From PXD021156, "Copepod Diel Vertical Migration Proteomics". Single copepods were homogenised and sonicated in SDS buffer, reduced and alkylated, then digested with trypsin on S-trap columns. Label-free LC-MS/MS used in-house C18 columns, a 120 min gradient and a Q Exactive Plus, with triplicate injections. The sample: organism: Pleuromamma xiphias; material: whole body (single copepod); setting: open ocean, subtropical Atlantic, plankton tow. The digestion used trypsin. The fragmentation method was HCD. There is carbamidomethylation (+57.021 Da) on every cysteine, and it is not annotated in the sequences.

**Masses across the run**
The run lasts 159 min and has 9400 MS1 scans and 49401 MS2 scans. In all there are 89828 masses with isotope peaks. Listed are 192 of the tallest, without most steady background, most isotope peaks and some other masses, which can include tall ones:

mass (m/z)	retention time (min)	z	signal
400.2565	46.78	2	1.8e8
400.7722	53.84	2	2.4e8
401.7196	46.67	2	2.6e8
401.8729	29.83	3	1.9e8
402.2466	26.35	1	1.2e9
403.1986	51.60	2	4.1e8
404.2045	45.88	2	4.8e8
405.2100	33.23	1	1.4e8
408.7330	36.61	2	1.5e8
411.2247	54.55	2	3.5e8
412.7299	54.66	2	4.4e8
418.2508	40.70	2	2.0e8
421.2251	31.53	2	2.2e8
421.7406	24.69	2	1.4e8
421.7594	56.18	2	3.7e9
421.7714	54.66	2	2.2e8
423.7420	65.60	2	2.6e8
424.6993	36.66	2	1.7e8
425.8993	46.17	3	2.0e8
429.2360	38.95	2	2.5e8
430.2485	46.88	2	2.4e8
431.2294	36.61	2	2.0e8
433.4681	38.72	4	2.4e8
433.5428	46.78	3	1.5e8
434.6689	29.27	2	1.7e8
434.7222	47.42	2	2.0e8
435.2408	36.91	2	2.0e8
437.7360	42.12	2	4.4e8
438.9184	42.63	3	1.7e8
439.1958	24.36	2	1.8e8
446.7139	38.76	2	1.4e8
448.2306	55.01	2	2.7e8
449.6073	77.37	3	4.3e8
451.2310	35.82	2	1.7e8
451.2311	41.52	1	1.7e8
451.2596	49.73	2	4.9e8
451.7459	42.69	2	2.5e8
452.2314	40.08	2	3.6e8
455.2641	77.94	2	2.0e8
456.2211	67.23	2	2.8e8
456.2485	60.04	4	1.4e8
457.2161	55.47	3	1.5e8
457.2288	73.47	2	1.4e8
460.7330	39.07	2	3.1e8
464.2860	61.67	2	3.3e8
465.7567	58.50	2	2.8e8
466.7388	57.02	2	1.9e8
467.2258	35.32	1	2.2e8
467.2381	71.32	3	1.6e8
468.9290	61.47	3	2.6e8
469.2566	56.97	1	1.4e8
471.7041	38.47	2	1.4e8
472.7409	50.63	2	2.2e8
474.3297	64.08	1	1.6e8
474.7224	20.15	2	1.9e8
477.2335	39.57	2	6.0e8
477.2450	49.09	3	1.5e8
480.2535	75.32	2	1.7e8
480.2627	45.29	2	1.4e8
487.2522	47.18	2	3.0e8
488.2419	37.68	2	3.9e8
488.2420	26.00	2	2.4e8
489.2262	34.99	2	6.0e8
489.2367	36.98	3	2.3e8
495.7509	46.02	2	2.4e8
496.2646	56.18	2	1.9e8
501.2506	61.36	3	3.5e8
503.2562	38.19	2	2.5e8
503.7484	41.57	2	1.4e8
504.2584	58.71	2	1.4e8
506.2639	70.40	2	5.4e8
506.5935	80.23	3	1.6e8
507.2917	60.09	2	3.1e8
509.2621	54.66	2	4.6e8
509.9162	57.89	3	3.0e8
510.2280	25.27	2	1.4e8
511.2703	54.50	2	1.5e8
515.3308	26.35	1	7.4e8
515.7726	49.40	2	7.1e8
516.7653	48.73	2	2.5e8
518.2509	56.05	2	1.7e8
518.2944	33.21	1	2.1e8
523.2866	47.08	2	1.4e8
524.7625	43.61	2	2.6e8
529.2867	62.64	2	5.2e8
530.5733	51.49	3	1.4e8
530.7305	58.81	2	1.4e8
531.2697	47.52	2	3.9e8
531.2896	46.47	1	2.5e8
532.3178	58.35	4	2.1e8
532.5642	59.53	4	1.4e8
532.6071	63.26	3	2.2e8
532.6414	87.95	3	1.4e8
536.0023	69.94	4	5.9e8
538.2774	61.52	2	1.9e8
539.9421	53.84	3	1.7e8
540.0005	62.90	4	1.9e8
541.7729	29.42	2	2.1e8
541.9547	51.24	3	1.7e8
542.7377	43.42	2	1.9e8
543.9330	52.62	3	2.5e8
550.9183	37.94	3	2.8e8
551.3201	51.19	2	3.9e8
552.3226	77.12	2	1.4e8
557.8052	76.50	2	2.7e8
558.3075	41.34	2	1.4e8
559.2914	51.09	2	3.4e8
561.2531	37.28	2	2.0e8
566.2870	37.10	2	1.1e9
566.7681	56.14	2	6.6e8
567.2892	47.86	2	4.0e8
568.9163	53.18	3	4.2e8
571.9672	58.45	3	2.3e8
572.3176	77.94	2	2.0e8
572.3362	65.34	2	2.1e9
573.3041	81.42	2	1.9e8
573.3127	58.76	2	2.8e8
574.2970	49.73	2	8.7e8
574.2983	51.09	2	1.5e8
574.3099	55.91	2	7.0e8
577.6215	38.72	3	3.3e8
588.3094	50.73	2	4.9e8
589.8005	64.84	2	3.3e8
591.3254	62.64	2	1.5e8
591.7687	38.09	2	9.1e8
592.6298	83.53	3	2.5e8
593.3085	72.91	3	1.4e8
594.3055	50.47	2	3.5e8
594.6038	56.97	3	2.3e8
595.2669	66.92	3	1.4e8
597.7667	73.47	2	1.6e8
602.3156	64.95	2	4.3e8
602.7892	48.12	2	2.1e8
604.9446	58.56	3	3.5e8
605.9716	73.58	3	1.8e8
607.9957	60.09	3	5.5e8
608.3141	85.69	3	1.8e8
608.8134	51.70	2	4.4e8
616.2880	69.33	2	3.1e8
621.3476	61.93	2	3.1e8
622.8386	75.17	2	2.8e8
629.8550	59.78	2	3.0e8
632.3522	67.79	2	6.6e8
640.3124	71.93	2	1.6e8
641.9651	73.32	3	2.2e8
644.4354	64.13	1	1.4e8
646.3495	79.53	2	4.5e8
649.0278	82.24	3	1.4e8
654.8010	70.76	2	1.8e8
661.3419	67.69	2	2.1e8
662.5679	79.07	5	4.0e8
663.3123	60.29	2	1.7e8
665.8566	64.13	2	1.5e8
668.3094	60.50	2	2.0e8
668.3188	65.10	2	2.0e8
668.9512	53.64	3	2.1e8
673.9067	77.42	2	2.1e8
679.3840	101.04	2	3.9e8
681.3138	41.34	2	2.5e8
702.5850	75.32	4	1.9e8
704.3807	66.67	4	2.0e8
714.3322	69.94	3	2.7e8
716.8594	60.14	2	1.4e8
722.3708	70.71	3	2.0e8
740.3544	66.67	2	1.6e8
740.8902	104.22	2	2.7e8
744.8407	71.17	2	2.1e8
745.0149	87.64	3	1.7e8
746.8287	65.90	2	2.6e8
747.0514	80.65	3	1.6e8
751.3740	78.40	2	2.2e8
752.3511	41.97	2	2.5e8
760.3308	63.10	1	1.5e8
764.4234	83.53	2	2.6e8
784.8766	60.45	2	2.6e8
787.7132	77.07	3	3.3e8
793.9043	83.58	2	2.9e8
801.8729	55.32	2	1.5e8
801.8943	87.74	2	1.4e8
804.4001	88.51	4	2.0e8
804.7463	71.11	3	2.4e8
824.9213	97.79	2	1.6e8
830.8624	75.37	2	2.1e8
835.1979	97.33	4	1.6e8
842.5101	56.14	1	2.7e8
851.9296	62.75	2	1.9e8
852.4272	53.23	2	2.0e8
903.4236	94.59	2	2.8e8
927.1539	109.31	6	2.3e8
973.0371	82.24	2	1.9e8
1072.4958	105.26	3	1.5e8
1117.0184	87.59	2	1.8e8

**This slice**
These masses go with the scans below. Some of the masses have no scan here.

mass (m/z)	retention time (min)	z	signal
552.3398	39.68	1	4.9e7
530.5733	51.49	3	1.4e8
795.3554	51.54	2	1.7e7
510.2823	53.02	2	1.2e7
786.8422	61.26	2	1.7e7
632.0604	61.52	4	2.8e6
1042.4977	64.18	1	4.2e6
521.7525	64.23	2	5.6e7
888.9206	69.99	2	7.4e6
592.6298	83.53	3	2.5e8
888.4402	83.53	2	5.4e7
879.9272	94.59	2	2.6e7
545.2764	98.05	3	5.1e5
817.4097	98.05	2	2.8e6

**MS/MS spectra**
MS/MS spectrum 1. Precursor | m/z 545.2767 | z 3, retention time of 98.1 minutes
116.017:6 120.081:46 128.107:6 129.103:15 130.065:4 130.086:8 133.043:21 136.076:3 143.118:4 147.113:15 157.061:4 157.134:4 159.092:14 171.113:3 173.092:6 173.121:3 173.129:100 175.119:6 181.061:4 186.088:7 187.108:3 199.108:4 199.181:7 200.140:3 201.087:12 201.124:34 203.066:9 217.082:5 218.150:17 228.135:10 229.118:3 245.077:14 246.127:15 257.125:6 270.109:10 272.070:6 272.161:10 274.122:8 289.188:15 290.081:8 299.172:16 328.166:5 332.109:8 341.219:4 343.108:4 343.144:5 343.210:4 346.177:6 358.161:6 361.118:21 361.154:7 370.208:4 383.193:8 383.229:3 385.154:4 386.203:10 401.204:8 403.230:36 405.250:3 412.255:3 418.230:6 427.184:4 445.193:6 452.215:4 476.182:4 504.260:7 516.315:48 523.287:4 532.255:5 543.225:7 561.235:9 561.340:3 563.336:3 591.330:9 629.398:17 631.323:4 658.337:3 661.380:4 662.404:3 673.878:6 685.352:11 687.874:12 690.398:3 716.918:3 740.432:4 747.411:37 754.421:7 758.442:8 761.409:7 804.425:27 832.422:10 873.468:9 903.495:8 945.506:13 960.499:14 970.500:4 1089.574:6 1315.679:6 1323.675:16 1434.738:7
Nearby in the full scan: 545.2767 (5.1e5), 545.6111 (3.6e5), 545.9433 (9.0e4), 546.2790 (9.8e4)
Candidate peptides:
- SIAECLSDELINAAK	almost certain, 99%
Assignments: 129.103 is y(1)-H2O+, 130.086 is y(1)-NH3+, 133.043 is C(cam) immonium, 147.113 is y(1)+, 173.129 is a(2)+, 200.140 is y(2)-H2O+, 201.124 is b(2)+, 218.150 is y(2)+, 257.125 is internal NAA, 272.161 is b(3)+, 289.188 is y(3)+, 299.172 is internal INA, 332.109 is internal SDE, 341.219 is internal LIN, 343.108 is internal AEC-H2O, 343.144 is internal CLS-H2O, 358.161 is internal DEL, 361.118 is internal AEC, 361.154 is internal CLS, 370.208 is internal INAA, 383.193 is b(4)-H2O+, 386.203 is y(4)-NH3+, 401.204 is b(4)+, 403.230 is y(4)+, 412.255 is internal LINA, 445.193 is internal LSDE, 476.182 is internal CLSD, 516.315 is y(5)+, 543.225 is b(5)-H2O+, 561.235 is b(5)+, 629.398 is y(6)+, 740.432 is y(7)-H2O+, 758.442 is y(7)+, 873.468 is y(8)+, 960.499 is y(9)+

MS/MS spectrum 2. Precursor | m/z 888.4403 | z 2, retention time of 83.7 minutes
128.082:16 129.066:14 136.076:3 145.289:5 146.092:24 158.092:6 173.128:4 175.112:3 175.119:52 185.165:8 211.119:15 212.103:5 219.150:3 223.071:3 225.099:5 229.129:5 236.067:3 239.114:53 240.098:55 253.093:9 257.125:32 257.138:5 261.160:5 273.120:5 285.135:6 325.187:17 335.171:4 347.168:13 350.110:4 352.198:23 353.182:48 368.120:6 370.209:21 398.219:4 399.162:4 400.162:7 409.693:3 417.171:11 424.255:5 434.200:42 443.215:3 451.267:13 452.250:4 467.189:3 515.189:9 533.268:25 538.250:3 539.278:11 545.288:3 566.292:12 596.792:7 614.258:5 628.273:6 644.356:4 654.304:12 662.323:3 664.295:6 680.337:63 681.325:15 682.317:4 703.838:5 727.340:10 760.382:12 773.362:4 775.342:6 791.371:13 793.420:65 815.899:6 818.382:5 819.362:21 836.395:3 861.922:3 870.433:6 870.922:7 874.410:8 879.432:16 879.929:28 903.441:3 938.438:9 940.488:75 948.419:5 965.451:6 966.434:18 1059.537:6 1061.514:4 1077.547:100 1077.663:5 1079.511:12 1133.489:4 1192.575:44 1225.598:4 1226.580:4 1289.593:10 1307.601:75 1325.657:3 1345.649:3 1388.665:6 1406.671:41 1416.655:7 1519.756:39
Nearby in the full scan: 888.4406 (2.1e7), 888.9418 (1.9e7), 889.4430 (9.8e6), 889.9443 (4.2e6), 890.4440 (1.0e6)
Candidate peptides:
- QQLVDDHFLFVSGDR	almost certain, 99%
Assignments: 158.092 is y(1)-NH3+, 175.119 is y(1)+, 225.099 is internal DH-CO, 229.129 is a(2)+, 239.114 is b(2)-H2O+, 240.098 is b(2)-NH3+, 253.093 is internal DH, 257.125 is b(2)+, 257.138 is internal HF-CO, 261.160 is internal FL, 273.120 is y(2)-NH3+, 285.135 is internal HF, 347.168 is y(3)+, 352.198 is b(3)-H2O+, 353.182 is b(3)-NH3+, 368.120 is internal DDH, 370.209 is b(3)+, 398.219 is internal HFL, 400.162 is internal DHF, 409.693 is b(7)-H2O++, 417.171 is y(4)-NH3+, 434.200 is y(4)+, 443.215 is internal LVDD, 451.267 is b(4)-H2O+, 452.250 is b(4)-NH3+, 467.189 is internal VDDH, 515.189 is internal DDHF, 533.268 is y(5)+, 539.278 is y(9)++, 545.288 is internal HFLF, 566.292 is b(5)-H2O+, 596.792 is y(10)++, 654.304 is y(11)++, 662.323 is y(6)-H2O+, 680.337 is y(6)+, 681.325 is b(6)-H2O+, 703.838 is y(12)++, 760.382 is y(13)++, 793.420 is y(7)+, 815.899 is y(14)-NH3++, 818.382 is b(7)-H2O+, 819.362 is b(7)-NH3+, 836.395 is b(7)+, 879.432 is p-H2O++, 879.929 is p-NH3++, 940.488 is y(8)+, 965.451 is b(8)-H2O+, 966.434 is b(8)-NH3+, 1059.537 is y(9)-H2O+, 1077.547 is y(9)+, 1079.511 is b(9)-NH3+, 1192.575 is y(10)+, 1225.598 is b(10)-H2O+, 1226.580 is b(10)-NH3+, 1289.593 is y(11)-H2O+, 1307.601 is y(11)+, 1325.657 is b(11)-NH3+, 1388.665 is y(12)-H2O+, 1406.671 is y(12)+, 1519.756 is y(13)+

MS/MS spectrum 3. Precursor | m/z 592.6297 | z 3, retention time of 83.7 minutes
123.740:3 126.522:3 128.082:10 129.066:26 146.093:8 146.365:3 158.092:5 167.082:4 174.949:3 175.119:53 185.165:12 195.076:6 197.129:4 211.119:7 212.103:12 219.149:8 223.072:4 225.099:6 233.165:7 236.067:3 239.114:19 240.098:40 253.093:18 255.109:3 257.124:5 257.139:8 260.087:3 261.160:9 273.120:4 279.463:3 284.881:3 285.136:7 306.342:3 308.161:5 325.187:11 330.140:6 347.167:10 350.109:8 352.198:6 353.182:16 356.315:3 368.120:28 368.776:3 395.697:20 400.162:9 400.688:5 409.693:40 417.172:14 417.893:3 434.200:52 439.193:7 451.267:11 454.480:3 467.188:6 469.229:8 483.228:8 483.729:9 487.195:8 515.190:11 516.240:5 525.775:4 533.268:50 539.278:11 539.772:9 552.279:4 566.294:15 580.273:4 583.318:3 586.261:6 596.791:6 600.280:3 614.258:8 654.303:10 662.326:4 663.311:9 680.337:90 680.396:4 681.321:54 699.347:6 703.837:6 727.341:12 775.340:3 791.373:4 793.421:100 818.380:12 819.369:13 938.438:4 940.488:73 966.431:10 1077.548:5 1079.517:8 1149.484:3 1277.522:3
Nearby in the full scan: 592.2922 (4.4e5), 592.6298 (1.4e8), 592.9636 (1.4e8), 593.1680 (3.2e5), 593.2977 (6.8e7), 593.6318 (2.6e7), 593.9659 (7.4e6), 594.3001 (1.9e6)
Same neutral mass as scan 2, in a different charge state and at about the same time. The peaks in common include that scan's y(6)+, y(7)+, y(8)+, y(9)+, y(9)++, y(10)++, y(11)++ and y(12)++.
Candidate peptides:
- QQLVDDHFLFVSGDR	almost certain, 99%
Assignments: 158.092 is y(1)-NH3+, 175.119 is y(1)+, 225.099 is internal DH-CO, 233.165 is internal FL-CO, 239.114 is b(2)-H2O+, 240.098 is b(2)-NH3+, 253.093 is internal DH, 257.124 is b(2)+, 257.139 is internal HF-CO, 260.087 is internal SGD, 261.160 is internal FL, 273.120 is y(2)-NH3+, 285.136 is internal HF, 330.140 is y(3)-NH3+, 347.167 is y(3)+, 352.198 is b(3)-H2O+, 353.182 is b(3)-NH3+, 368.120 is internal DDH, 400.162 is internal DHF, 409.693 is b(7)-H2O++, 417.172 is y(4)-NH3+, 434.200 is y(4)+, 451.267 is b(4)-H2O+, 467.188 is internal VDDH, 483.228 is b(8)-H2O++, 483.729 is b(8)-H2O++ isotope, 515.190 is internal DDHF, 516.240 is y(5)-NH3+, 533.268 is y(5)+, 539.278 is y(9)++, 539.772 is b(9)-H2O++, 566.294 is b(5)-H2O+, 596.791 is y(10)++, 654.303 is y(11)++, 662.326 is y(6)-H2O+, 663.311 is y(6)-NH3+, 680.337 is y(6)+, 681.321 is b(6)-H2O+, 703.837 is y(12)++, 793.421 is y(7)+, 818.380 is b(7)-H2O+, 819.369 is b(7)-NH3+, 940.488 is y(8)+, 966.431 is b(8)-NH3+, 1077.548 is y(9)+, 1079.517 is b(9)-NH3+

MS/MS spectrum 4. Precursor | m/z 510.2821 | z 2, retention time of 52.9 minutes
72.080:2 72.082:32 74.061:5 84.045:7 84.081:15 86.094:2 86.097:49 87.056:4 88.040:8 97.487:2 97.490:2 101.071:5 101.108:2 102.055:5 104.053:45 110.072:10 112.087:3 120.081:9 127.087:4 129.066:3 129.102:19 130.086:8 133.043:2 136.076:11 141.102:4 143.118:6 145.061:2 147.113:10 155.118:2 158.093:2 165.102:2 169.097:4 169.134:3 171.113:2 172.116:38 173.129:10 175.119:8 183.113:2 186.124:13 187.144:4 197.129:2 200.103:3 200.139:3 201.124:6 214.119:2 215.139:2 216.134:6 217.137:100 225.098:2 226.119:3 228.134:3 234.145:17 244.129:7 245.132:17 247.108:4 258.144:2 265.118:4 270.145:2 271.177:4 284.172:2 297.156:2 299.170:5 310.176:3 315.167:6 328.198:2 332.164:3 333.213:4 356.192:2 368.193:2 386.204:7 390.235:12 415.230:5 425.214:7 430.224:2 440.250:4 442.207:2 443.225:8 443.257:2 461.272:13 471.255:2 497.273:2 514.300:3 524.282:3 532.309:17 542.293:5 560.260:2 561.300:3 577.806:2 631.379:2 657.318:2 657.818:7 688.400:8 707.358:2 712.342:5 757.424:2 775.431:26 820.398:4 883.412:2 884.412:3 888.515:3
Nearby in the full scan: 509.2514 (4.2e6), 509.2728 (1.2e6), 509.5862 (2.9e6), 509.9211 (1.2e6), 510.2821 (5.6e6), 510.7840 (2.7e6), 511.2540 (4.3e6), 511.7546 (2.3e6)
Candidate peptides:
- MLSGVAAGVSK	almost certain, 99%
Assignments: 72.082 is V immonium, 84.081 is K-NH3 immonium, 86.097 is L/I immonium, 101.071 is internal AG-CO, 101.108 is K immonium, 104.053 is M immonium, 129.066 is internal AG, 129.102 is y(1)-H2O+, 130.086 is y(1)-NH3+, 143.118 is internal VA-CO, 145.061 is internal SG, 147.113 is y(1)+, 171.113 is internal VA, 173.129 is internal LS-CO, 183.113 is internal LS-H2O, 200.103 is internal AAG, 201.124 is internal LS, 216.134 is y(2)-H2O+, 217.137 is a(2)+, 226.119 is internal SGV-H2O, 228.134 is internal GVA, 234.145 is y(2)+, 244.129 is internal SGV, 245.132 is b(2)+, 258.144 is y(6)-NH3++, 299.170 is internal GVAA, 315.167 is internal SGVA, 332.164 is b(3)+, 333.213 is y(3)+, 390.235 is y(4)+, 443.257 is y(5)-H2O+, 461.272 is y(5)+, 514.300 is y(6)-H2O+, 532.309 is y(6)+, 631.379 is y(7)+, 688.400 is y(8)+, 757.424 is y(9)-H2O+, 775.431 is y(9)+, 888.515 is y(10)+

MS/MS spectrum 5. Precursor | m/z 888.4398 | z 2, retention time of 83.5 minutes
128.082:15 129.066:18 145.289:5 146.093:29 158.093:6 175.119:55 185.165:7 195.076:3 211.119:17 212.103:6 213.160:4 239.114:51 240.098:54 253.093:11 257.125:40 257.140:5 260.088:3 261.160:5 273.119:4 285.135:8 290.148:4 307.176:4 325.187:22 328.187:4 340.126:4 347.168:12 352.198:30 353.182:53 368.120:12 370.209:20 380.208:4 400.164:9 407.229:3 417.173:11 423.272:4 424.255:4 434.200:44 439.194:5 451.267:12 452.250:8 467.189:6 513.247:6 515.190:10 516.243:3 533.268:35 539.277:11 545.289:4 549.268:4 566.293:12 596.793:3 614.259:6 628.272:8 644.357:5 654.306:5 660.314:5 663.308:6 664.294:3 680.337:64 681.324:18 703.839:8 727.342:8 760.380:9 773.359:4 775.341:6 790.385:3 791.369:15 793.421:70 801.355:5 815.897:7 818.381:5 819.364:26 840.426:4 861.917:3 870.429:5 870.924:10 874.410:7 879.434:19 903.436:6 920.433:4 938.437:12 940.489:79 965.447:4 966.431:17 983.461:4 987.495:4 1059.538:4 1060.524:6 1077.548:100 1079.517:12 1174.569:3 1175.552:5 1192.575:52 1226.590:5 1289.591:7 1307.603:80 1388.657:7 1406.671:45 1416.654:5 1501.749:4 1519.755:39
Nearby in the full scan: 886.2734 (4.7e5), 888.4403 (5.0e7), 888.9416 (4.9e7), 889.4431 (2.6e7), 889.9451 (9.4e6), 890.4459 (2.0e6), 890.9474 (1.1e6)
The same precursor as scan 2 and at about the same time. Shared peaks include scan 2's y(10)+, y(10)++, y(11)+, y(11)++, y(12)+, y(12)++, y(13)+ and y(13)++.
Candidate peptides:
- QQLVDDHFLFVSGDR	almost certain, 99%
Assignments: 158.093 is y(1)-NH3+, 175.119 is y(1)+, 185.165 is internal LV-CO, 213.160 is internal LV, 239.114 is b(2)-H2O+, 240.098 is b(2)-NH3+, 253.093 is internal DH, 257.125 is b(2)+, 257.140 is internal HF-CO, 260.088 is internal SGD, 261.160 is internal FL, 273.119 is y(2)-NH3+, 285.135 is internal HF, 290.148 is y(2)+, 328.187 is internal LVD, 347.168 is y(3)+, 352.198 is b(3)-H2O+, 353.182 is b(3)-NH3+, 368.120 is internal DDH, 370.209 is b(3)+, 400.164 is internal DHF, 417.173 is y(4)-NH3+, 434.200 is y(4)+, 451.267 is b(4)-H2O+, 452.250 is b(4)-NH3+, 467.189 is internal VDDH, 513.247 is internal DHFL, 515.190 is internal DDHF, 516.243 is y(5)-NH3+, 533.268 is y(5)+, 539.277 is y(9)++, 545.289 is internal HFLF, 566.293 is b(5)-H2O+, 596.793 is y(10)++, 654.306 is y(11)++, 663.308 is y(6)-NH3+, 680.337 is y(6)+, 681.324 is b(6)-H2O+, 703.839 is y(12)++, 760.380 is y(13)++, 793.421 is y(7)+, 815.897 is y(14)-NH3++, 818.381 is b(7)-H2O+, 819.364 is b(7)-NH3+, 879.434 is p-H2O++, 940.489 is y(8)+, 965.447 is b(8)-H2O+, 966.431 is b(8)-NH3+, 983.461 is b(8)+, 1059.538 is y(9)-H2O+, 1060.524 is y(9)-NH3+, 1077.548 is y(9)+, 1079.517 is b(9)-NH3+, 1174.569 is y(10)-H2O+, 1175.552 is y(10)-NH3+, 1192.575 is y(10)+, 1226.590 is b(10)-NH3+, 1289.591 is y(11)-H2O+, 1307.603 is y(11)+, 1388.657 is y(12)-H2O+, 1406.671 is y(12)+, 1501.749 is y(13)-H2O+, 1519.755 is y(13)+

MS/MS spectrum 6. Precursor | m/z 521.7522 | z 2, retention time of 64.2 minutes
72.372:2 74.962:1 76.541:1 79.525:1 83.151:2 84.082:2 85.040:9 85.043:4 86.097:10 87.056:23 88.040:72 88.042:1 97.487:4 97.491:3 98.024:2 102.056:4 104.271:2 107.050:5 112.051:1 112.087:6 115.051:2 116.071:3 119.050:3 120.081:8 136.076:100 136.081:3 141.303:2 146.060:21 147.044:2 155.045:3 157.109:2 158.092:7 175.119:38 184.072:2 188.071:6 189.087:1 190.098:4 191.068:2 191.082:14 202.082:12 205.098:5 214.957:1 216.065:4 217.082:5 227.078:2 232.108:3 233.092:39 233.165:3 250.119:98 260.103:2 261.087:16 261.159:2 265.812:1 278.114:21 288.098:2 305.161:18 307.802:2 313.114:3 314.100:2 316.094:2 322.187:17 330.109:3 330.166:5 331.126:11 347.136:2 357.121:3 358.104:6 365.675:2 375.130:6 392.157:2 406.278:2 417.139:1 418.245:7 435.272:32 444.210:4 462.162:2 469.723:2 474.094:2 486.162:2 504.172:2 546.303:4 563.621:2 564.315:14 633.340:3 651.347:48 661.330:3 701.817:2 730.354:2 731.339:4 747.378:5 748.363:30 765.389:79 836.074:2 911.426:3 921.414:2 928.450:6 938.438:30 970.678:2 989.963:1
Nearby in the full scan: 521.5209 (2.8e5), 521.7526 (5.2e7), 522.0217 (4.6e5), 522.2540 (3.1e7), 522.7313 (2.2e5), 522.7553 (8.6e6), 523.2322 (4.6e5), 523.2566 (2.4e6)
Candidate peptides:
- NYNSELFR	almost certain, 99%
Assignments: 86.097 is L/I immonium, 87.056 is a(1)+, 102.056 is E immonium, 112.087 is R-NH3 immonium, 120.081 is F immonium, 136.076 is Y immonium, 157.109 is y(1)-H2O+, 158.092 is y(1)-NH3+, 175.119 is y(1)+, 184.072 is internal NS-H2O, 189.087 is internal SE-CO, 202.082 is internal NS, 217.082 is internal SE, 233.165 is internal LF-CO, 250.119 is a(2)+, 260.103 is b(2)-H2O+, 261.087 is b(2)-NH3+, 261.159 is internal LF, 278.114 is b(2)+, 305.161 is y(2)-NH3+, 313.114 is internal NSE-H2O, 322.187 is y(2)+, 330.166 is internal SEL, 331.126 is internal NSE, 375.130 is b(3)-NH3+, 392.157 is b(3)+, 418.245 is y(3)-NH3+, 435.272 is y(3)+, 444.210 is internal NSEL, 462.162 is b(4)-NH3+, 546.303 is y(4)-H2O+, 564.315 is y(4)+, 633.340 is y(5)-H2O+, 651.347 is y(5)+, 747.378 is y(6)-H2O+, 748.363 is y(6)-NH3+, 765.389 is y(6)+, 911.426 is y(7)-NH3+, 928.450 is y(7)+

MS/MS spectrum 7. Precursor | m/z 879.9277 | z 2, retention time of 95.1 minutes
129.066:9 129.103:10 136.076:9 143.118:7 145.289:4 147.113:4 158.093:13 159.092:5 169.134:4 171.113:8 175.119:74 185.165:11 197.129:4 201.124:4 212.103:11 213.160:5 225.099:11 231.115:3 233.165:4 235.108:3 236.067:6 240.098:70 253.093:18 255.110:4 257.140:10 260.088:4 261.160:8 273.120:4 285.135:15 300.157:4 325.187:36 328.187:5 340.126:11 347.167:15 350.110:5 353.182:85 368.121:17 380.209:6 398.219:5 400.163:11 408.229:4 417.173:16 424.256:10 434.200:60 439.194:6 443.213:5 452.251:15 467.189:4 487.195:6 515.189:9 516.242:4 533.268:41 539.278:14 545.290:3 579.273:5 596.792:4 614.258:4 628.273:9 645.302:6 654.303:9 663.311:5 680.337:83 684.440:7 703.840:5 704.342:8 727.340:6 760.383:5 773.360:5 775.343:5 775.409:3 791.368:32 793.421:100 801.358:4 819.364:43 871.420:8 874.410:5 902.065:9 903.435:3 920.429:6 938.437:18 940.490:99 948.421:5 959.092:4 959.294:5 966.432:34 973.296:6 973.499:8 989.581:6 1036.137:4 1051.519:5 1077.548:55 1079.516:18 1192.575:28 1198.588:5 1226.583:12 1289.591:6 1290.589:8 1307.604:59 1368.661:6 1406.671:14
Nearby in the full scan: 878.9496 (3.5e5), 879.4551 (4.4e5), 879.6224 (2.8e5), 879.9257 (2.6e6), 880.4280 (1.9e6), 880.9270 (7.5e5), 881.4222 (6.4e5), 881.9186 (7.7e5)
Compared with scan 5, the neutral mass is about 17.02 Da lighter. Recurring here: scan 5's y(9)++, y(10)+, y(10)++, y(11)+, y(11)++, y(12)+, y(12)++ and y(13)++. Shifted by that mass: that scan's b(2)+ to 240.098, b(3)+ to 353.182, b(8)+ to 966.432.
Candidate peptides:
- (pyro)-QQLVDDHFLFVSGDR	almost certain, 99%
Assignments: 158.093 is y(1)-NH3+, 175.119 is y(1)+, 185.165 is internal LV-CO, 212.103 is a(2)+, 213.160 is internal LV, 225.099 is internal DH-CO, 233.165 is internal FL-CO, 240.098 is b(2)+, 253.093 is internal DH, 257.140 is internal HF-CO, 260.088 is internal SGD, 261.160 is internal FL, 273.120 is y(2)-NH3+, 285.135 is internal HF, 325.187 is a(3)+, 328.187 is internal LVD, 347.167 is y(3)+, 353.182 is b(3)+, 368.121 is internal DDH, 398.219 is internal HFL, 400.163 is internal DHF, 408.229 is internal FLF, 417.173 is y(4)-NH3+, 424.256 is a(4)+, 434.200 is y(4)+, 443.213 is internal LVDD, 452.251 is b(4)+, 467.189 is internal VDDH, 515.189 is internal DDHF, 516.242 is y(5)-NH3+, 533.268 is y(5)+, 539.278 is y(9)++, 545.290 is internal HFLF, 596.792 is y(10)++, 645.302 is y(11)-H2O++, 654.303 is y(11)++, 663.311 is y(6)-NH3+, 680.337 is y(6)+, 703.840 is y(12)++, 704.342 is y(12)++ isotope, 760.383 is y(13)++, 775.409 is y(7)-H2O+, 791.368 is a(7)+, 793.421 is y(7)+, 801.358 is b(7)-H2O+, 819.364 is b(7)+, 871.420 is p-NH3++, 938.437 is a(8)+, 940.490 is y(8)+, 948.421 is b(8)-H2O+, 966.432 is b(8)+, 1051.519 is a(9)+, 1077.548 is y(9)+, 1079.516 is b(9)+, 1192.575 is y(10)+, 1198.588 is a(10)+, 1226.583 is b(10)+, 1289.591 is y(11)-H2O+, 1290.589 is y(11)-H2O+ isotope, 1307.604 is y(11)+, 1406.671 is y(12)+

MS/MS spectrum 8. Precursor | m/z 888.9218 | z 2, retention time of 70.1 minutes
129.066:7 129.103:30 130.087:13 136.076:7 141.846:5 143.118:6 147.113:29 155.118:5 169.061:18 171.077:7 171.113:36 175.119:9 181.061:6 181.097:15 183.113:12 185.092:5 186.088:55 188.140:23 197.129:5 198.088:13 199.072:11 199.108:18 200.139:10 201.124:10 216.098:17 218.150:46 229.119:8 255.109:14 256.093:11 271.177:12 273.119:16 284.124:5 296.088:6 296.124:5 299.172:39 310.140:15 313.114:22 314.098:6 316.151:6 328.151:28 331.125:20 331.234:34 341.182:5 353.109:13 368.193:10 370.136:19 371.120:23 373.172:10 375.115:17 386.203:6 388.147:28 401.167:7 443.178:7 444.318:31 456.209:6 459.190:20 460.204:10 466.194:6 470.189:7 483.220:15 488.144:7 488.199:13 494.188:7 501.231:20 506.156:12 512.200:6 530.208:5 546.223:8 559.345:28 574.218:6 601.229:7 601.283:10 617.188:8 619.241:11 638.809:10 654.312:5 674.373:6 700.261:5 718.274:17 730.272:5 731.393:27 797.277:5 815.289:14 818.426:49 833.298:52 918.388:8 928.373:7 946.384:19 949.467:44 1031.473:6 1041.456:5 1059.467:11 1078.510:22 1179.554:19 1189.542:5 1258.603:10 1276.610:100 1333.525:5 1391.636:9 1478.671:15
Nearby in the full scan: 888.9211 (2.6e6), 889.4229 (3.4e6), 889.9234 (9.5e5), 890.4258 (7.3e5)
Candidate peptides:
- IGQSDPTEMSGDDILAK	almost certain, 99%
Assignments: 129.103 is y(1)-H2O+, 130.087 is y(1)-NH3+, 143.118 is a(2)+, 147.113 is y(1)+, 171.113 is b(2)+, 181.097 is internal PT-H2O, 186.088 is internal GQ, 198.088 is internal QS-H2O, 199.108 is internal PT, 200.139 is y(2)-H2O+, 201.124 is y(2)-NH3+, 216.098 is internal QS, 218.150 is y(2)+, 229.119 is internal DI, 255.109 is internal GQS-H2O, 271.177 is a(3)+, 273.119 is internal GQS, 299.172 is b(3)+, 310.140 is internal PTE-H2O, 313.114 is internal QSD-H2O, 328.151 is internal PTE, 331.125 is internal QSD, 331.234 is y(3)+, 368.193 is b(4)-H2O+, 375.115 is internal SGDD, 386.203 is b(4)+, 388.147 is internal GQSD, 401.167 is internal SDPT, 443.178 is internal DPTE, 444.318 is y(4)+, 459.190 is internal PTEM, 483.220 is b(5)-H2O+, 501.231 is b(5)+, 546.223 is internal PTEMS, 559.345 is y(5)+, 638.809 is y(12)++, 674.373 is y(6)+, 731.393 is y(7)+, 818.426 is y(8)+, 949.467 is y(9)+, 1078.510 is y(10)+, 1179.554 is y(11)+, 1258.603 is y(12)-H2O+, 1276.610 is y(12)+, 1333.525 is b(13)+, 1391.636 is y(13)+, 1478.671 is y(14)+

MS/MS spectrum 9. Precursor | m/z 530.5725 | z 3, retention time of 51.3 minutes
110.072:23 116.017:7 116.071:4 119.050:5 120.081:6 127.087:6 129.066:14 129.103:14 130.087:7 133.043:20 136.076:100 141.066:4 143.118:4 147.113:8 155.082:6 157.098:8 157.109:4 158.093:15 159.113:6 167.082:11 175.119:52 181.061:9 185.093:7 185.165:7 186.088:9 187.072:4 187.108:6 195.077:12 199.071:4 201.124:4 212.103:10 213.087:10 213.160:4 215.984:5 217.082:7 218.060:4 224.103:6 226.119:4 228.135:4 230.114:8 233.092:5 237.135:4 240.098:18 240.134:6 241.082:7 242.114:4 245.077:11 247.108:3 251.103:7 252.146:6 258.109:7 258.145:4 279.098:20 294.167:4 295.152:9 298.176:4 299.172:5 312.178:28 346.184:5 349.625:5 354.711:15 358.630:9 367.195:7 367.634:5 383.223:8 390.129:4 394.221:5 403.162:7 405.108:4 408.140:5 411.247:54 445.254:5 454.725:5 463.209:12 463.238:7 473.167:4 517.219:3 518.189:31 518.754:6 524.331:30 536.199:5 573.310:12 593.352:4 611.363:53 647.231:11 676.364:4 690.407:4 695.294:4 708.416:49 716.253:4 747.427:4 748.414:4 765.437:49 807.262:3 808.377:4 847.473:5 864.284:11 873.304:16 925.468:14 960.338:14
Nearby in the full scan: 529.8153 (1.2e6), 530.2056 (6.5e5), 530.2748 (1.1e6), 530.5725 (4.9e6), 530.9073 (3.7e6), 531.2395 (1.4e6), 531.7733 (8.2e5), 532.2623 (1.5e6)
Candidate peptides:
- QEYDECGPSIVHR	almost certain, 99%
Assignments: 110.072 is H immonium, 127.087 is internal GP-CO, 133.043 is C(cam) immonium, 136.076 is Y immonium, 155.082 is internal GP, 157.098 is internal PS-CO, 157.109 is y(1)-H2O+, 158.093 is y(1)-NH3+, 167.082 is internal PS-H2O, 175.119 is y(1)+, 185.093 is internal PS, 185.165 is internal IV-CO, 201.124 is internal SI, 213.160 is internal IV, 217.082 is internal DE-CO, 218.060 is internal CG, 224.103 is internal GPS-H2O, 230.114 is a(2)+, 237.135 is internal VH, 240.098 is b(2)-H2O+, 241.082 is b(2)-NH3+, 242.114 is internal GPS, 245.077 is internal DE, 251.103 is internal YD-CO, 258.109 is b(2)+, 279.098 is internal YD, 294.167 is y(2)-H2O+, 295.152 is y(2)-NH3+, 298.176 is internal PSI, 312.178 is y(2)+, 354.711 is y(6)++, 383.223 is y(7)++, 390.129 is internal EYD-H2O, 394.221 is y(3)-NH3+, 403.162 is b(3)-H2O+, 405.108 is internal DEC, 408.140 is internal EYD, 411.247 is y(3)+, 454.725 is y(8)-NH3++, 463.238 is y(8)++, 518.189 is b(4)-H2O+, 518.754 is y(9)-H2O++, 524.331 is y(4)+, 536.199 is b(4)+, 593.352 is y(5)-H2O+, 611.363 is y(5)+, 647.231 is b(5)-H2O+, 690.407 is y(6)-H2O+, 708.416 is y(6)+, 747.427 is y(7)-H2O+, 748.414 is y(7)-NH3+, 765.437 is y(7)+, 807.262 is b(6)-H2O+, 864.284 is b(7)-H2O+, 925.468 is y(8)+

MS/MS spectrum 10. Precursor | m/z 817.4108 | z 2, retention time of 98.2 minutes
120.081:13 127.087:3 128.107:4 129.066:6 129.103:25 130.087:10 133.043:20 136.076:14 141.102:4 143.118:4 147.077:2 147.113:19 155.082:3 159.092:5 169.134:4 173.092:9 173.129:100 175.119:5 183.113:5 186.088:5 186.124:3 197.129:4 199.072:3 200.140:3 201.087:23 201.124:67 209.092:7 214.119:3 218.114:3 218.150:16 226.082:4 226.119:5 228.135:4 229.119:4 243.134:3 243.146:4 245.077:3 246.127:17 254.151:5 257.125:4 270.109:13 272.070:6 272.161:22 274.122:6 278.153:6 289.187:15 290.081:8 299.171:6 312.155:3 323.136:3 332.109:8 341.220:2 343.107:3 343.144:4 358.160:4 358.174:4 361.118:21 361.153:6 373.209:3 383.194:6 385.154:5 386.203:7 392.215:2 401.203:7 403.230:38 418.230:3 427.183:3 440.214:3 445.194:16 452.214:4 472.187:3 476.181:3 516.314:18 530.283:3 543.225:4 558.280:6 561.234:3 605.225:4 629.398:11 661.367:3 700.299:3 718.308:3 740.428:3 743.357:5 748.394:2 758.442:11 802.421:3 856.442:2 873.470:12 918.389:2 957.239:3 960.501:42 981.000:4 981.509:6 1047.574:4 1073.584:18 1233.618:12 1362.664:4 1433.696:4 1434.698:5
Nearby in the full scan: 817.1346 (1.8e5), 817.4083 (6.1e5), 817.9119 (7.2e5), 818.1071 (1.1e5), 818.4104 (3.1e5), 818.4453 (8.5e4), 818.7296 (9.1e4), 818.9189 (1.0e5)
Same neutral mass as scan 1, at another charge and at about the same time. Recurring here: scan 1's y(2)+, y(3)+, y(4)+, y(5)+, y(6)+, y(7)+, y(8)+ and y(9)+.
Candidate peptides:
- SIAECLSDELINAAK	almost certain, 99%
Assignments: 129.103 is y(1)-H2O+, 130.087 is y(1)-NH3+, 133.043 is C(cam) immonium, 147.113 is y(1)+, 173.092 is internal AE-CO, 173.129 is a(2)+, 183.113 is b(2)-H2O+, 186.088 is internal NA, 200.140 is y(2)-H2O+, 201.087 is internal AE, 201.124 is b(2)+, 218.150 is y(2)+, 228.135 is internal IN, 243.134 is internal EL, 245.077 is internal DE, 246.127 is internal CL-CO, 254.151 is b(3)-H2O+, 257.125 is internal NAA, 272.070 is internal EC-H2O, 272.161 is b(3)+, 274.122 is internal CL, 289.187 is y(3)+, 290.081 is internal EC, 299.171 is internal INA, 332.109 is internal SDE, 341.220 is internal LIN, 343.107 is internal AEC-H2O, 343.144 is internal CLS-H2O, 358.160 is internal DEL, 361.118 is internal AEC, 361.153 is internal CLS, 373.209 is a(4)+, 383.194 is b(4)-H2O+, 386.203 is y(4)-NH3+, 401.203 is b(4)+, 403.230 is y(4)+, 445.194 is internal LSDE, 476.181 is internal CLSD, 516.314 is y(5)+, 543.225 is b(5)-H2O+, 561.234 is b(5)+, 629.398 is y(6)+, 740.428 is y(7)-H2O+, 758.442 is y(7)+, 856.442 is y(8)-NH3+, 873.470 is y(8)+, 960.501 is y(9)+, 1073.584 is y(10)+, 1233.618 is y(11)+, 1362.664 is y(12)+, 1433.696 is y(13)+, 1434.698 is y(13)+ isotope

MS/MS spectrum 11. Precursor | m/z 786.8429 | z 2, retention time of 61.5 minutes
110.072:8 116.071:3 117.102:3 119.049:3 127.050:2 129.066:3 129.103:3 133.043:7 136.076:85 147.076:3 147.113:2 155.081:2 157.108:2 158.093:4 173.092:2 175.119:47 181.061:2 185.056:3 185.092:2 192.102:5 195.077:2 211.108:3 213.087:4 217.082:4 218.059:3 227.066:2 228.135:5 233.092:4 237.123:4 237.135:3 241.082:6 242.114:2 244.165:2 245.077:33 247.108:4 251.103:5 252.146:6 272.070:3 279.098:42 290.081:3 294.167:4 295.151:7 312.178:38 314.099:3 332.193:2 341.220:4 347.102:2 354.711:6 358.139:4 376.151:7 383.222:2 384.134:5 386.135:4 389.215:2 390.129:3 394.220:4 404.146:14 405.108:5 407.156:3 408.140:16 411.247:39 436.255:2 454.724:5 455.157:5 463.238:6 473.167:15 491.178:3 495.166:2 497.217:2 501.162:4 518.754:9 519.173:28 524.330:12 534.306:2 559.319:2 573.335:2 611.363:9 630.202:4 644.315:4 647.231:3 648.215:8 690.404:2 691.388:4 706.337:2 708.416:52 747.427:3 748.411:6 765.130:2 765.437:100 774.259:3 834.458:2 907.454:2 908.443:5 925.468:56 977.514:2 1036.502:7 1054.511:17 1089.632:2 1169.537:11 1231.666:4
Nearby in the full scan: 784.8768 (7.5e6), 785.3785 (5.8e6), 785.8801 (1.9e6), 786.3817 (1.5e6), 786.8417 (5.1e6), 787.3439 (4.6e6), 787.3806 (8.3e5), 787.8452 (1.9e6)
Relative to scan 9, the neutral mass is about 17.02 Da lighter. The peaks in common include scan 9's y(4)+, y(5)+, y(6)+, y(6)++, y(7)+, y(7)++, y(8)+ and y(8)++. Shifted by that mass: scan 9's b(2)+ to 241.082, b(4)+ to 519.173.
Candidate peptides:
- (pyro)-QEYDECGPSIVHR	almost certain, 99%
Assignments: 110.072 is H immonium, 133.043 is C(cam) immonium, 136.076 is Y immonium, 155.081 is internal GP, 157.108 is y(1)-H2O+, 158.093 is y(1)-NH3+, 175.119 is y(1)+, 185.092 is internal PS, 213.087 is a(2)+, 217.082 is internal DE-CO, 218.059 is internal CG, 227.066 is internal DE-H2O, 237.135 is internal VH, 241.082 is b(2)+, 242.114 is internal GPS, 245.077 is internal DE, 251.103 is internal YD-CO, 272.070 is internal EC-H2O, 279.098 is internal YD, 290.081 is internal EC, 294.167 is y(2)-H2O+, 295.151 is y(2)-NH3+, 312.178 is y(2)+, 347.102 is internal ECG, 354.711 is y(6)++, 376.151 is a(3)+, 383.222 is y(7)++, 386.135 is b(3)-H2O+, 390.129 is internal EYD-H2O, 394.220 is y(3)-NH3+, 404.146 is b(3)+, 405.108 is internal DEC, 408.140 is internal EYD, 411.247 is y(3)+, 454.724 is y(8)-NH3++, 463.238 is y(8)++, 491.178 is a(4)+, 501.162 is b(4)-H2O+, 518.754 is y(9)-H2O++, 519.173 is b(4)+, 524.330 is y(4)+, 534.306 is internal PSIVH, 611.363 is y(5)+, 630.202 is b(5)-H2O+, 648.215 is b(5)+, 690.404 is y(6)-H2O+, 691.388 is y(6)-NH3+, 708.416 is y(6)+, 747.427 is y(7)-H2O+, 748.411 is y(7)-NH3+, 765.437 is y(7)+, 907.454 is y(8)-H2O+, 908.443 is y(8)-NH3+, 925.468 is y(8)+, 1036.502 is y(9)-H2O+, 1054.511 is y(9)+, 1169.537 is y(10)+

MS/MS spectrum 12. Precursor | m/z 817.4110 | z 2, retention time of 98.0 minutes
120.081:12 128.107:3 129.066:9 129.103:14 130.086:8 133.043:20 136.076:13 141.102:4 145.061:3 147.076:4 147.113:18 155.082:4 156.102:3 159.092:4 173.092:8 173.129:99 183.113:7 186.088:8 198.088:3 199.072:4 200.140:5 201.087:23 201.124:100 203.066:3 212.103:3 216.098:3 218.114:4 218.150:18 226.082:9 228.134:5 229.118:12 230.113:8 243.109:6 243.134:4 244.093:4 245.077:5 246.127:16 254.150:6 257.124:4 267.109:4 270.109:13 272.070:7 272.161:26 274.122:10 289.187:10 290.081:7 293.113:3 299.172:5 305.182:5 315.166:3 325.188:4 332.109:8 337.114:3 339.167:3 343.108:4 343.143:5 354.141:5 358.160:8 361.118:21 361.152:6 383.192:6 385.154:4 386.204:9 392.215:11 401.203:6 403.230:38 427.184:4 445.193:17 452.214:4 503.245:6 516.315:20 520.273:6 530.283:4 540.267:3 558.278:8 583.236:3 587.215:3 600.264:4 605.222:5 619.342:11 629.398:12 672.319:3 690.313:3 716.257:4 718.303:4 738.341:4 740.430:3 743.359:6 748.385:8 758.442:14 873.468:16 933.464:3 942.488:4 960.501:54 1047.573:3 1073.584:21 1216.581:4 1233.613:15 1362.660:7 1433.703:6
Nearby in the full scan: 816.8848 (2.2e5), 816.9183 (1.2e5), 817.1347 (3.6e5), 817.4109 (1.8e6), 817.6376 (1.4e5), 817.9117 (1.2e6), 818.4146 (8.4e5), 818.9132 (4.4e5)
Same precursor as scan 10 and at about the same time. Recurring here: that scan's y(6)+, y(7)+, y(8)+, y(9)+, y(10)+, y(11)+, y(12)+ and y(13)+.
Candidate peptides:
- SIAECLSDELINAAK	almost certain, 99%
Assignments: 129.103 is y(1)-H2O+, 130.086 is y(1)-NH3+, 133.043 is C(cam) immonium, 147.113 is y(1)+, 173.092 is internal AE-CO, 173.129 is a(2)+, 183.113 is b(2)-H2O+, 186.088 is internal NA, 200.140 is y(2)-H2O+, 201.087 is internal AE, 201.124 is b(2)+, 203.066 is internal SD, 218.150 is y(2)+, 228.134 is internal IN, 243.134 is internal EL, 245.077 is internal DE, 246.127 is internal CL-CO, 254.150 is b(3)-H2O+, 257.124 is internal NAA, 272.070 is internal EC-H2O, 272.161 is b(3)+, 274.122 is internal CL, 289.187 is y(3)+, 290.081 is internal EC, 299.172 is internal INA, 332.109 is internal SDE, 343.108 is internal AEC-H2O, 343.143 is internal CLS-H2O, 358.160 is internal DEL, 361.118 is internal AEC, 361.152 is internal CLS, 383.192 is b(4)-H2O+, 386.204 is y(4)-NH3+, 401.203 is b(4)+, 403.230 is y(4)+, 445.193 is internal LSDE, 516.315 is y(5)+, 629.398 is y(6)+, 740.430 is y(7)-H2O+, 758.442 is y(7)+, 873.468 is y(8)+, 942.488 is y(9)-H2O+, 960.501 is y(9)+, 1073.584 is y(10)+, 1216.581 is y(11)-NH3+, 1233.613 is y(11)+, 1362.660 is y(12)+, 1433.703 is y(13)+

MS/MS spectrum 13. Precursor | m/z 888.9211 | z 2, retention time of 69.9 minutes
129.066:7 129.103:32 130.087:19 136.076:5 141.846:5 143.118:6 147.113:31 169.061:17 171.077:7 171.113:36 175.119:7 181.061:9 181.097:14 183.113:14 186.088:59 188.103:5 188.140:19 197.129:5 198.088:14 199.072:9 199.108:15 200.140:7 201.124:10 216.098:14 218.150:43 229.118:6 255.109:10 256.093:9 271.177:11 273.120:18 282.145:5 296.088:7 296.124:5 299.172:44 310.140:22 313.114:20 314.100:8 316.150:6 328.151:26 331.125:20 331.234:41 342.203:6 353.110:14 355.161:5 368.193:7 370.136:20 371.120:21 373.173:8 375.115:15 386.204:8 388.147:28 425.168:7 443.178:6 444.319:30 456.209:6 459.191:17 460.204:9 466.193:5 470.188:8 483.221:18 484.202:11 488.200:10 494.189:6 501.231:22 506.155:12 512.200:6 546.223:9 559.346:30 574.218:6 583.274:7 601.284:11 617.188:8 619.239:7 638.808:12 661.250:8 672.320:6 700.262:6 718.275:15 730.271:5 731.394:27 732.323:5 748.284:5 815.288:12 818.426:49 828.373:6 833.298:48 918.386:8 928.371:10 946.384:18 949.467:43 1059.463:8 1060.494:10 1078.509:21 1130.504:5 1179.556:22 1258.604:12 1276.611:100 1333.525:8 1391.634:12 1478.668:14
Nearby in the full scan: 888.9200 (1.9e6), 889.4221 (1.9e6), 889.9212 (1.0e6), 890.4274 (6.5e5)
Same precursor as scan 8 and at about the same time. Shared peaks include that scan's y(8)+, y(9)+, y(10)+, y(11)+, y(12)+, y(12)++, y(13)+ and y(14)+.
Candidate peptides:
- IGQSDPTEMSGDDILAK	almost certain, 99%
Assignments: 129.103 is y(1)-H2O+, 130.087 is y(1)-NH3+, 143.118 is a(2)+, 147.113 is y(1)+, 171.113 is b(2)+, 181.097 is internal PT-H2O, 186.088 is internal GQ, 188.103 is internal QS-CO, 198.088 is internal QS-H2O, 199.108 is internal PT, 200.140 is y(2)-H2O+, 201.124 is y(2)-NH3+, 216.098 is internal QS, 218.150 is y(2)+, 229.118 is internal DI, 255.109 is internal GQS-H2O, 271.177 is a(3)+, 273.120 is internal GQS, 282.145 is b(3)-NH3+, 299.172 is b(3)+, 310.140 is internal PTE-H2O, 313.114 is internal QSD-H2O, 328.151 is internal PTE, 331.125 is internal QSD, 331.234 is y(3)+, 342.203 is internal DIL, 368.193 is b(4)-H2O+, 375.115 is internal SGDD, 386.204 is b(4)+, 388.147 is internal GQSD, 443.178 is internal DPTE, 444.319 is y(4)+, 459.191 is internal PTEM, 483.221 is b(5)-H2O+, 484.202 is b(5)-NH3+, 501.231 is b(5)+, 546.223 is internal PTEMS, 559.346 is y(5)+, 638.808 is y(12)++, 731.394 is y(7)+, 818.426 is y(8)+, 828.373 is b(8)+, 949.467 is y(9)+, 1060.494 is y(10)-H2O+, 1078.509 is y(10)+, 1179.556 is y(11)+, 1258.604 is y(12)-H2O+, 1276.611 is y(12)+, 1333.525 is b(13)+, 1391.634 is y(13)+, 1478.668 is y(14)+

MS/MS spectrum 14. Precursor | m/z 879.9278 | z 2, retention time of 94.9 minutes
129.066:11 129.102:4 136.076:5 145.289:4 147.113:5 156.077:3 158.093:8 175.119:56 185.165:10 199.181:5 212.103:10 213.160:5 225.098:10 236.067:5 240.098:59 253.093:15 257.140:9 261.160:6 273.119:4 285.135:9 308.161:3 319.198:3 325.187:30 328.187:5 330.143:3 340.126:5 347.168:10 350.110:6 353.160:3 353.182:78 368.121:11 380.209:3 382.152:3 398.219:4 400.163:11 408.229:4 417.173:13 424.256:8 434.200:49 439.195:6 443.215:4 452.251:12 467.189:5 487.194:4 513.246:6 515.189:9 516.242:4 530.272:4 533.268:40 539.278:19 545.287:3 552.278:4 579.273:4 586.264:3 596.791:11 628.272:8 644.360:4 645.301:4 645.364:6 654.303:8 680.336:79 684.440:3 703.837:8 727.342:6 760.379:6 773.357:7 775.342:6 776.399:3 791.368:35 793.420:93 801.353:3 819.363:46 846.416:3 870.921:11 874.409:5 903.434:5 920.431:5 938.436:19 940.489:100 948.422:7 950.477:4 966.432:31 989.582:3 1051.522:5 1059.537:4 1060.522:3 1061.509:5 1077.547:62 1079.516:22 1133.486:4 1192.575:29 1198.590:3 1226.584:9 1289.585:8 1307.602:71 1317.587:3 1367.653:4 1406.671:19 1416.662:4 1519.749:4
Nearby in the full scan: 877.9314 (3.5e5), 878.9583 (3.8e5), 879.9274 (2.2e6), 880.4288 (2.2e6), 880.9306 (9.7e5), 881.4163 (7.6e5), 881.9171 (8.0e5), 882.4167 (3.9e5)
Same precursor as scan 7 and at about the same time. The peaks in common include that scan's y(9)++, y(10)+, y(10)++, y(11)+, y(11)++, y(12)+, y(12)++ and y(13)++.
Candidate peptides:
- (pyro)-QQLVDDHFLFVSGDR	almost certain, 99%
Assignments: 158.093 is y(1)-NH3+, 175.119 is y(1)+, 185.165 is internal LV-CO, 212.103 is a(2)+, 213.160 is internal LV, 225.098 is internal DH-CO, 240.098 is b(2)+, 253.093 is internal DH, 257.140 is internal HF-CO, 261.160 is internal FL, 273.119 is y(2)-NH3+, 285.135 is internal HF, 325.187 is a(3)+, 328.187 is internal LVD, 330.143 is y(3)-NH3+, 347.168 is y(3)+, 353.182 is b(3)+, 368.121 is internal DDH, 398.219 is internal HFL, 400.163 is internal DHF, 408.229 is internal FLF, 417.173 is y(4)-NH3+, 424.256 is a(4)+, 434.200 is y(4)+, 443.215 is internal LVDD, 452.251 is b(4)+, 467.189 is internal VDDH, 513.246 is internal DHFL, 515.189 is internal DDHF, 516.242 is y(5)-NH3+, 530.272 is y(9)-H2O++, 533.268 is y(5)+, 539.278 is y(9)++, 545.287 is internal HFLF, 596.791 is y(10)++, 645.301 is y(11)-H2O++, 654.303 is y(11)++, 680.336 is y(6)+, 703.837 is y(12)++, 760.379 is y(13)++, 776.399 is y(7)-NH3+, 791.368 is a(7)+, 793.420 is y(7)+, 801.353 is b(7)-H2O+, 819.363 is b(7)+, 870.921 is p-H2O++, 938.436 is a(8)+, 940.489 is y(8)+, 948.422 is b(8)-H2O+, 966.432 is b(8)+, 1051.522 is a(9)+, 1059.537 is y(9)-H2O+, 1060.522 is y(9)-NH3+, 1061.509 is b(9)-H2O+, 1077.547 is y(9)+, 1079.516 is b(9)+, 1192.575 is y(10)+, 1198.590 is a(10)+, 1226.584 is b(10)+, 1289.585 is y(11)-H2O+, 1307.602 is y(11)+, 1406.671 is y(12)+, 1519.749 is y(13)+

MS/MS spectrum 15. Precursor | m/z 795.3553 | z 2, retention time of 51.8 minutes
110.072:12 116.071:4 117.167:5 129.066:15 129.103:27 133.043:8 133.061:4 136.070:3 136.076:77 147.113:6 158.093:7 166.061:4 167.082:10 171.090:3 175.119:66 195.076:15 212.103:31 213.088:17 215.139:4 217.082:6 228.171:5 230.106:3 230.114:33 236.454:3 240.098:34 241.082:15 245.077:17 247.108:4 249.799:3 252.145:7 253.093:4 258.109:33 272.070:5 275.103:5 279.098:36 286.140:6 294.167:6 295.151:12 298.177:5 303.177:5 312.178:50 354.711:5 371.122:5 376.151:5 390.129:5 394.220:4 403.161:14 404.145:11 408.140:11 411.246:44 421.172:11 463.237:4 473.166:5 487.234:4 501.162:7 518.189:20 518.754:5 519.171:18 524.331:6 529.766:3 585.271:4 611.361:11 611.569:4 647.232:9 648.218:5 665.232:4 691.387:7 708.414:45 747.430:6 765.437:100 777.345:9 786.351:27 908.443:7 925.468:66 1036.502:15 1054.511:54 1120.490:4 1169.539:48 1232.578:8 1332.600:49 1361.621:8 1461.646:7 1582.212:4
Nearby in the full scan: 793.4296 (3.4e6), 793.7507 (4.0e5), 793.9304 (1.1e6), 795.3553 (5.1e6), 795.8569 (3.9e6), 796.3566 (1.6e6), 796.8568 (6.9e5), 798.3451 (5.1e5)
The same neutral mass as scan 9, at another charge. The peaks in common include scan 9's y(3)+, y(4)+, y(5)+, y(6)+, y(6)++, y(7)+, y(8)+ and y(8)++.
Candidate peptides:
- QEYDECGPSIVHR	almost certain, 99%
Assignments: 110.072 is H immonium, 133.043 is C(cam) immonium, 136.076 is Y immonium, 158.093 is y(1)-NH3+, 175.119 is y(1)+, 217.082 is internal DE-CO, 230.114 is a(2)+, 240.098 is b(2)-H2O+, 241.082 is b(2)-NH3+, 245.077 is internal DE, 258.109 is b(2)+, 279.098 is internal YD, 294.167 is y(2)-H2O+, 295.151 is y(2)-NH3+, 298.177 is internal PSI, 312.178 is y(2)+, 354.711 is y(6)++, 390.129 is internal EYD-H2O, 394.220 is y(3)-NH3+, 403.161 is b(3)-H2O+, 404.145 is b(3)-NH3+, 408.140 is internal EYD, 411.246 is y(3)+, 421.172 is b(3)+, 463.237 is y(8)++, 518.189 is b(4)-H2O+, 518.754 is y(9)-H2O++, 519.171 is b(4)-NH3+, 524.331 is y(4)+, 585.271 is y(10)++, 611.361 is y(5)+, 647.232 is b(5)-H2O+, 648.218 is b(5)-NH3+, 691.387 is y(6)-NH3+, 708.414 is y(6)+, 747.430 is y(7)-H2O+, 765.437 is y(7)+, 786.351 is p-H2O++, 908.443 is y(8)-NH3+, 925.468 is y(8)+, 1036.502 is y(9)-H2O+, 1054.511 is y(9)+, 1169.539 is y(10)+, 1332.600 is y(11)+, 1461.646 is y(12)+

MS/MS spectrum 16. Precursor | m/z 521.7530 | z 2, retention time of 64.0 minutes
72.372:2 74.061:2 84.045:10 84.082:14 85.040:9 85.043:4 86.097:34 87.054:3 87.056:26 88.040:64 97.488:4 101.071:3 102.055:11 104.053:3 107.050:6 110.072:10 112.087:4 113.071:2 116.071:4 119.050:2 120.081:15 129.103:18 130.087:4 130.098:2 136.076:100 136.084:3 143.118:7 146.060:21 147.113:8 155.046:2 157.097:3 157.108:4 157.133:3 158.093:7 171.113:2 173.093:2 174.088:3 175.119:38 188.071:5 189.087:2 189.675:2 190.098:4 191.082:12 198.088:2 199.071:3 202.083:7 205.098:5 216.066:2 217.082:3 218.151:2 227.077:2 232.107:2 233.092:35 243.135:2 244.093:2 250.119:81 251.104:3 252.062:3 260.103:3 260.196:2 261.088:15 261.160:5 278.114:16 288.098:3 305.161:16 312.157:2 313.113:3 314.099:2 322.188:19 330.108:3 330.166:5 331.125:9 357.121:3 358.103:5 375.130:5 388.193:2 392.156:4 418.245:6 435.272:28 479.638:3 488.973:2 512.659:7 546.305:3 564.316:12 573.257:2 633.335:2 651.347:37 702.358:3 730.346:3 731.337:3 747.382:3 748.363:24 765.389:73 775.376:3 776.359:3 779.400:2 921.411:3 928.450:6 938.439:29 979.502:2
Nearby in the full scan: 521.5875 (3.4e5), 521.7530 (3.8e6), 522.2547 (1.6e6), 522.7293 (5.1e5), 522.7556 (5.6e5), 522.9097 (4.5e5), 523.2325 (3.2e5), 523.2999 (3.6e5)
The same precursor as scan 6 and at about the same time. Recurring here: scan 6's b(3)+, y(1)+, y(2)+, y(3)+, y(4)+, y(5)+, y(6)+ and y(7)+.
Candidate peptides:
- NYNSELFR	almost certain, 99%
Assignments: 84.045 is E-H2O immonium, 86.097 is L/I immonium, 87.056 is a(1)+, 102.055 is E immonium, 112.087 is R-NH3 immonium, 120.081 is F immonium, 136.076 is Y immonium, 157.108 is y(1)-H2O+, 158.093 is y(1)-NH3+, 174.088 is internal NS-CO, 175.119 is y(1)+, 189.087 is internal SE-CO, 199.071 is internal SE-H2O, 202.083 is internal NS, 217.082 is internal SE, 243.135 is internal EL, 250.119 is a(2)+, 260.103 is b(2)-H2O+, 261.088 is b(2)-NH3+, 261.160 is internal LF, 278.114 is b(2)+, 305.161 is y(2)-NH3+, 312.157 is internal SEL-H2O, 313.113 is internal NSE-H2O, 322.188 is y(2)+, 330.166 is internal SEL, 331.125 is internal NSE, 375.130 is b(3)-NH3+, 392.156 is b(3)+, 418.245 is y(3)-NH3+, 435.272 is y(3)+, 546.305 is y(4)-H2O+, 564.316 is y(4)+, 633.335 is y(5)-H2O+, 651.347 is y(5)+, 747.382 is y(6)-H2O+, 748.363 is y(6)-NH3+, 765.389 is y(6)+, 928.450 is y(7)+

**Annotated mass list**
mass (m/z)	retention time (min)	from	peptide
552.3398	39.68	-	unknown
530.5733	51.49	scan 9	QEYDECGPSIVHR
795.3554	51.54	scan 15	QEYDECGPSIVHR
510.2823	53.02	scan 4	MLSGVAAGVSK
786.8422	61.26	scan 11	(pyro)-QEYDECGPSIVHR
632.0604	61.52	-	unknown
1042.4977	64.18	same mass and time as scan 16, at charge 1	NYNSELFR
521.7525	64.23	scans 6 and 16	NYNSELFR
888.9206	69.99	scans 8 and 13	IGQSDPTEMSGDDILAK
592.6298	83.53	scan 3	QQLVDDHFLFVSGDR
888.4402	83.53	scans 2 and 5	QQLVDDHFLFVSGDR
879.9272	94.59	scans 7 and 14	(pyro)-QQLVDDHFLFVSGDR
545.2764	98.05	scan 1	SIAECLSDELINAAK
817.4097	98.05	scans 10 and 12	SIAECLSDELINAAK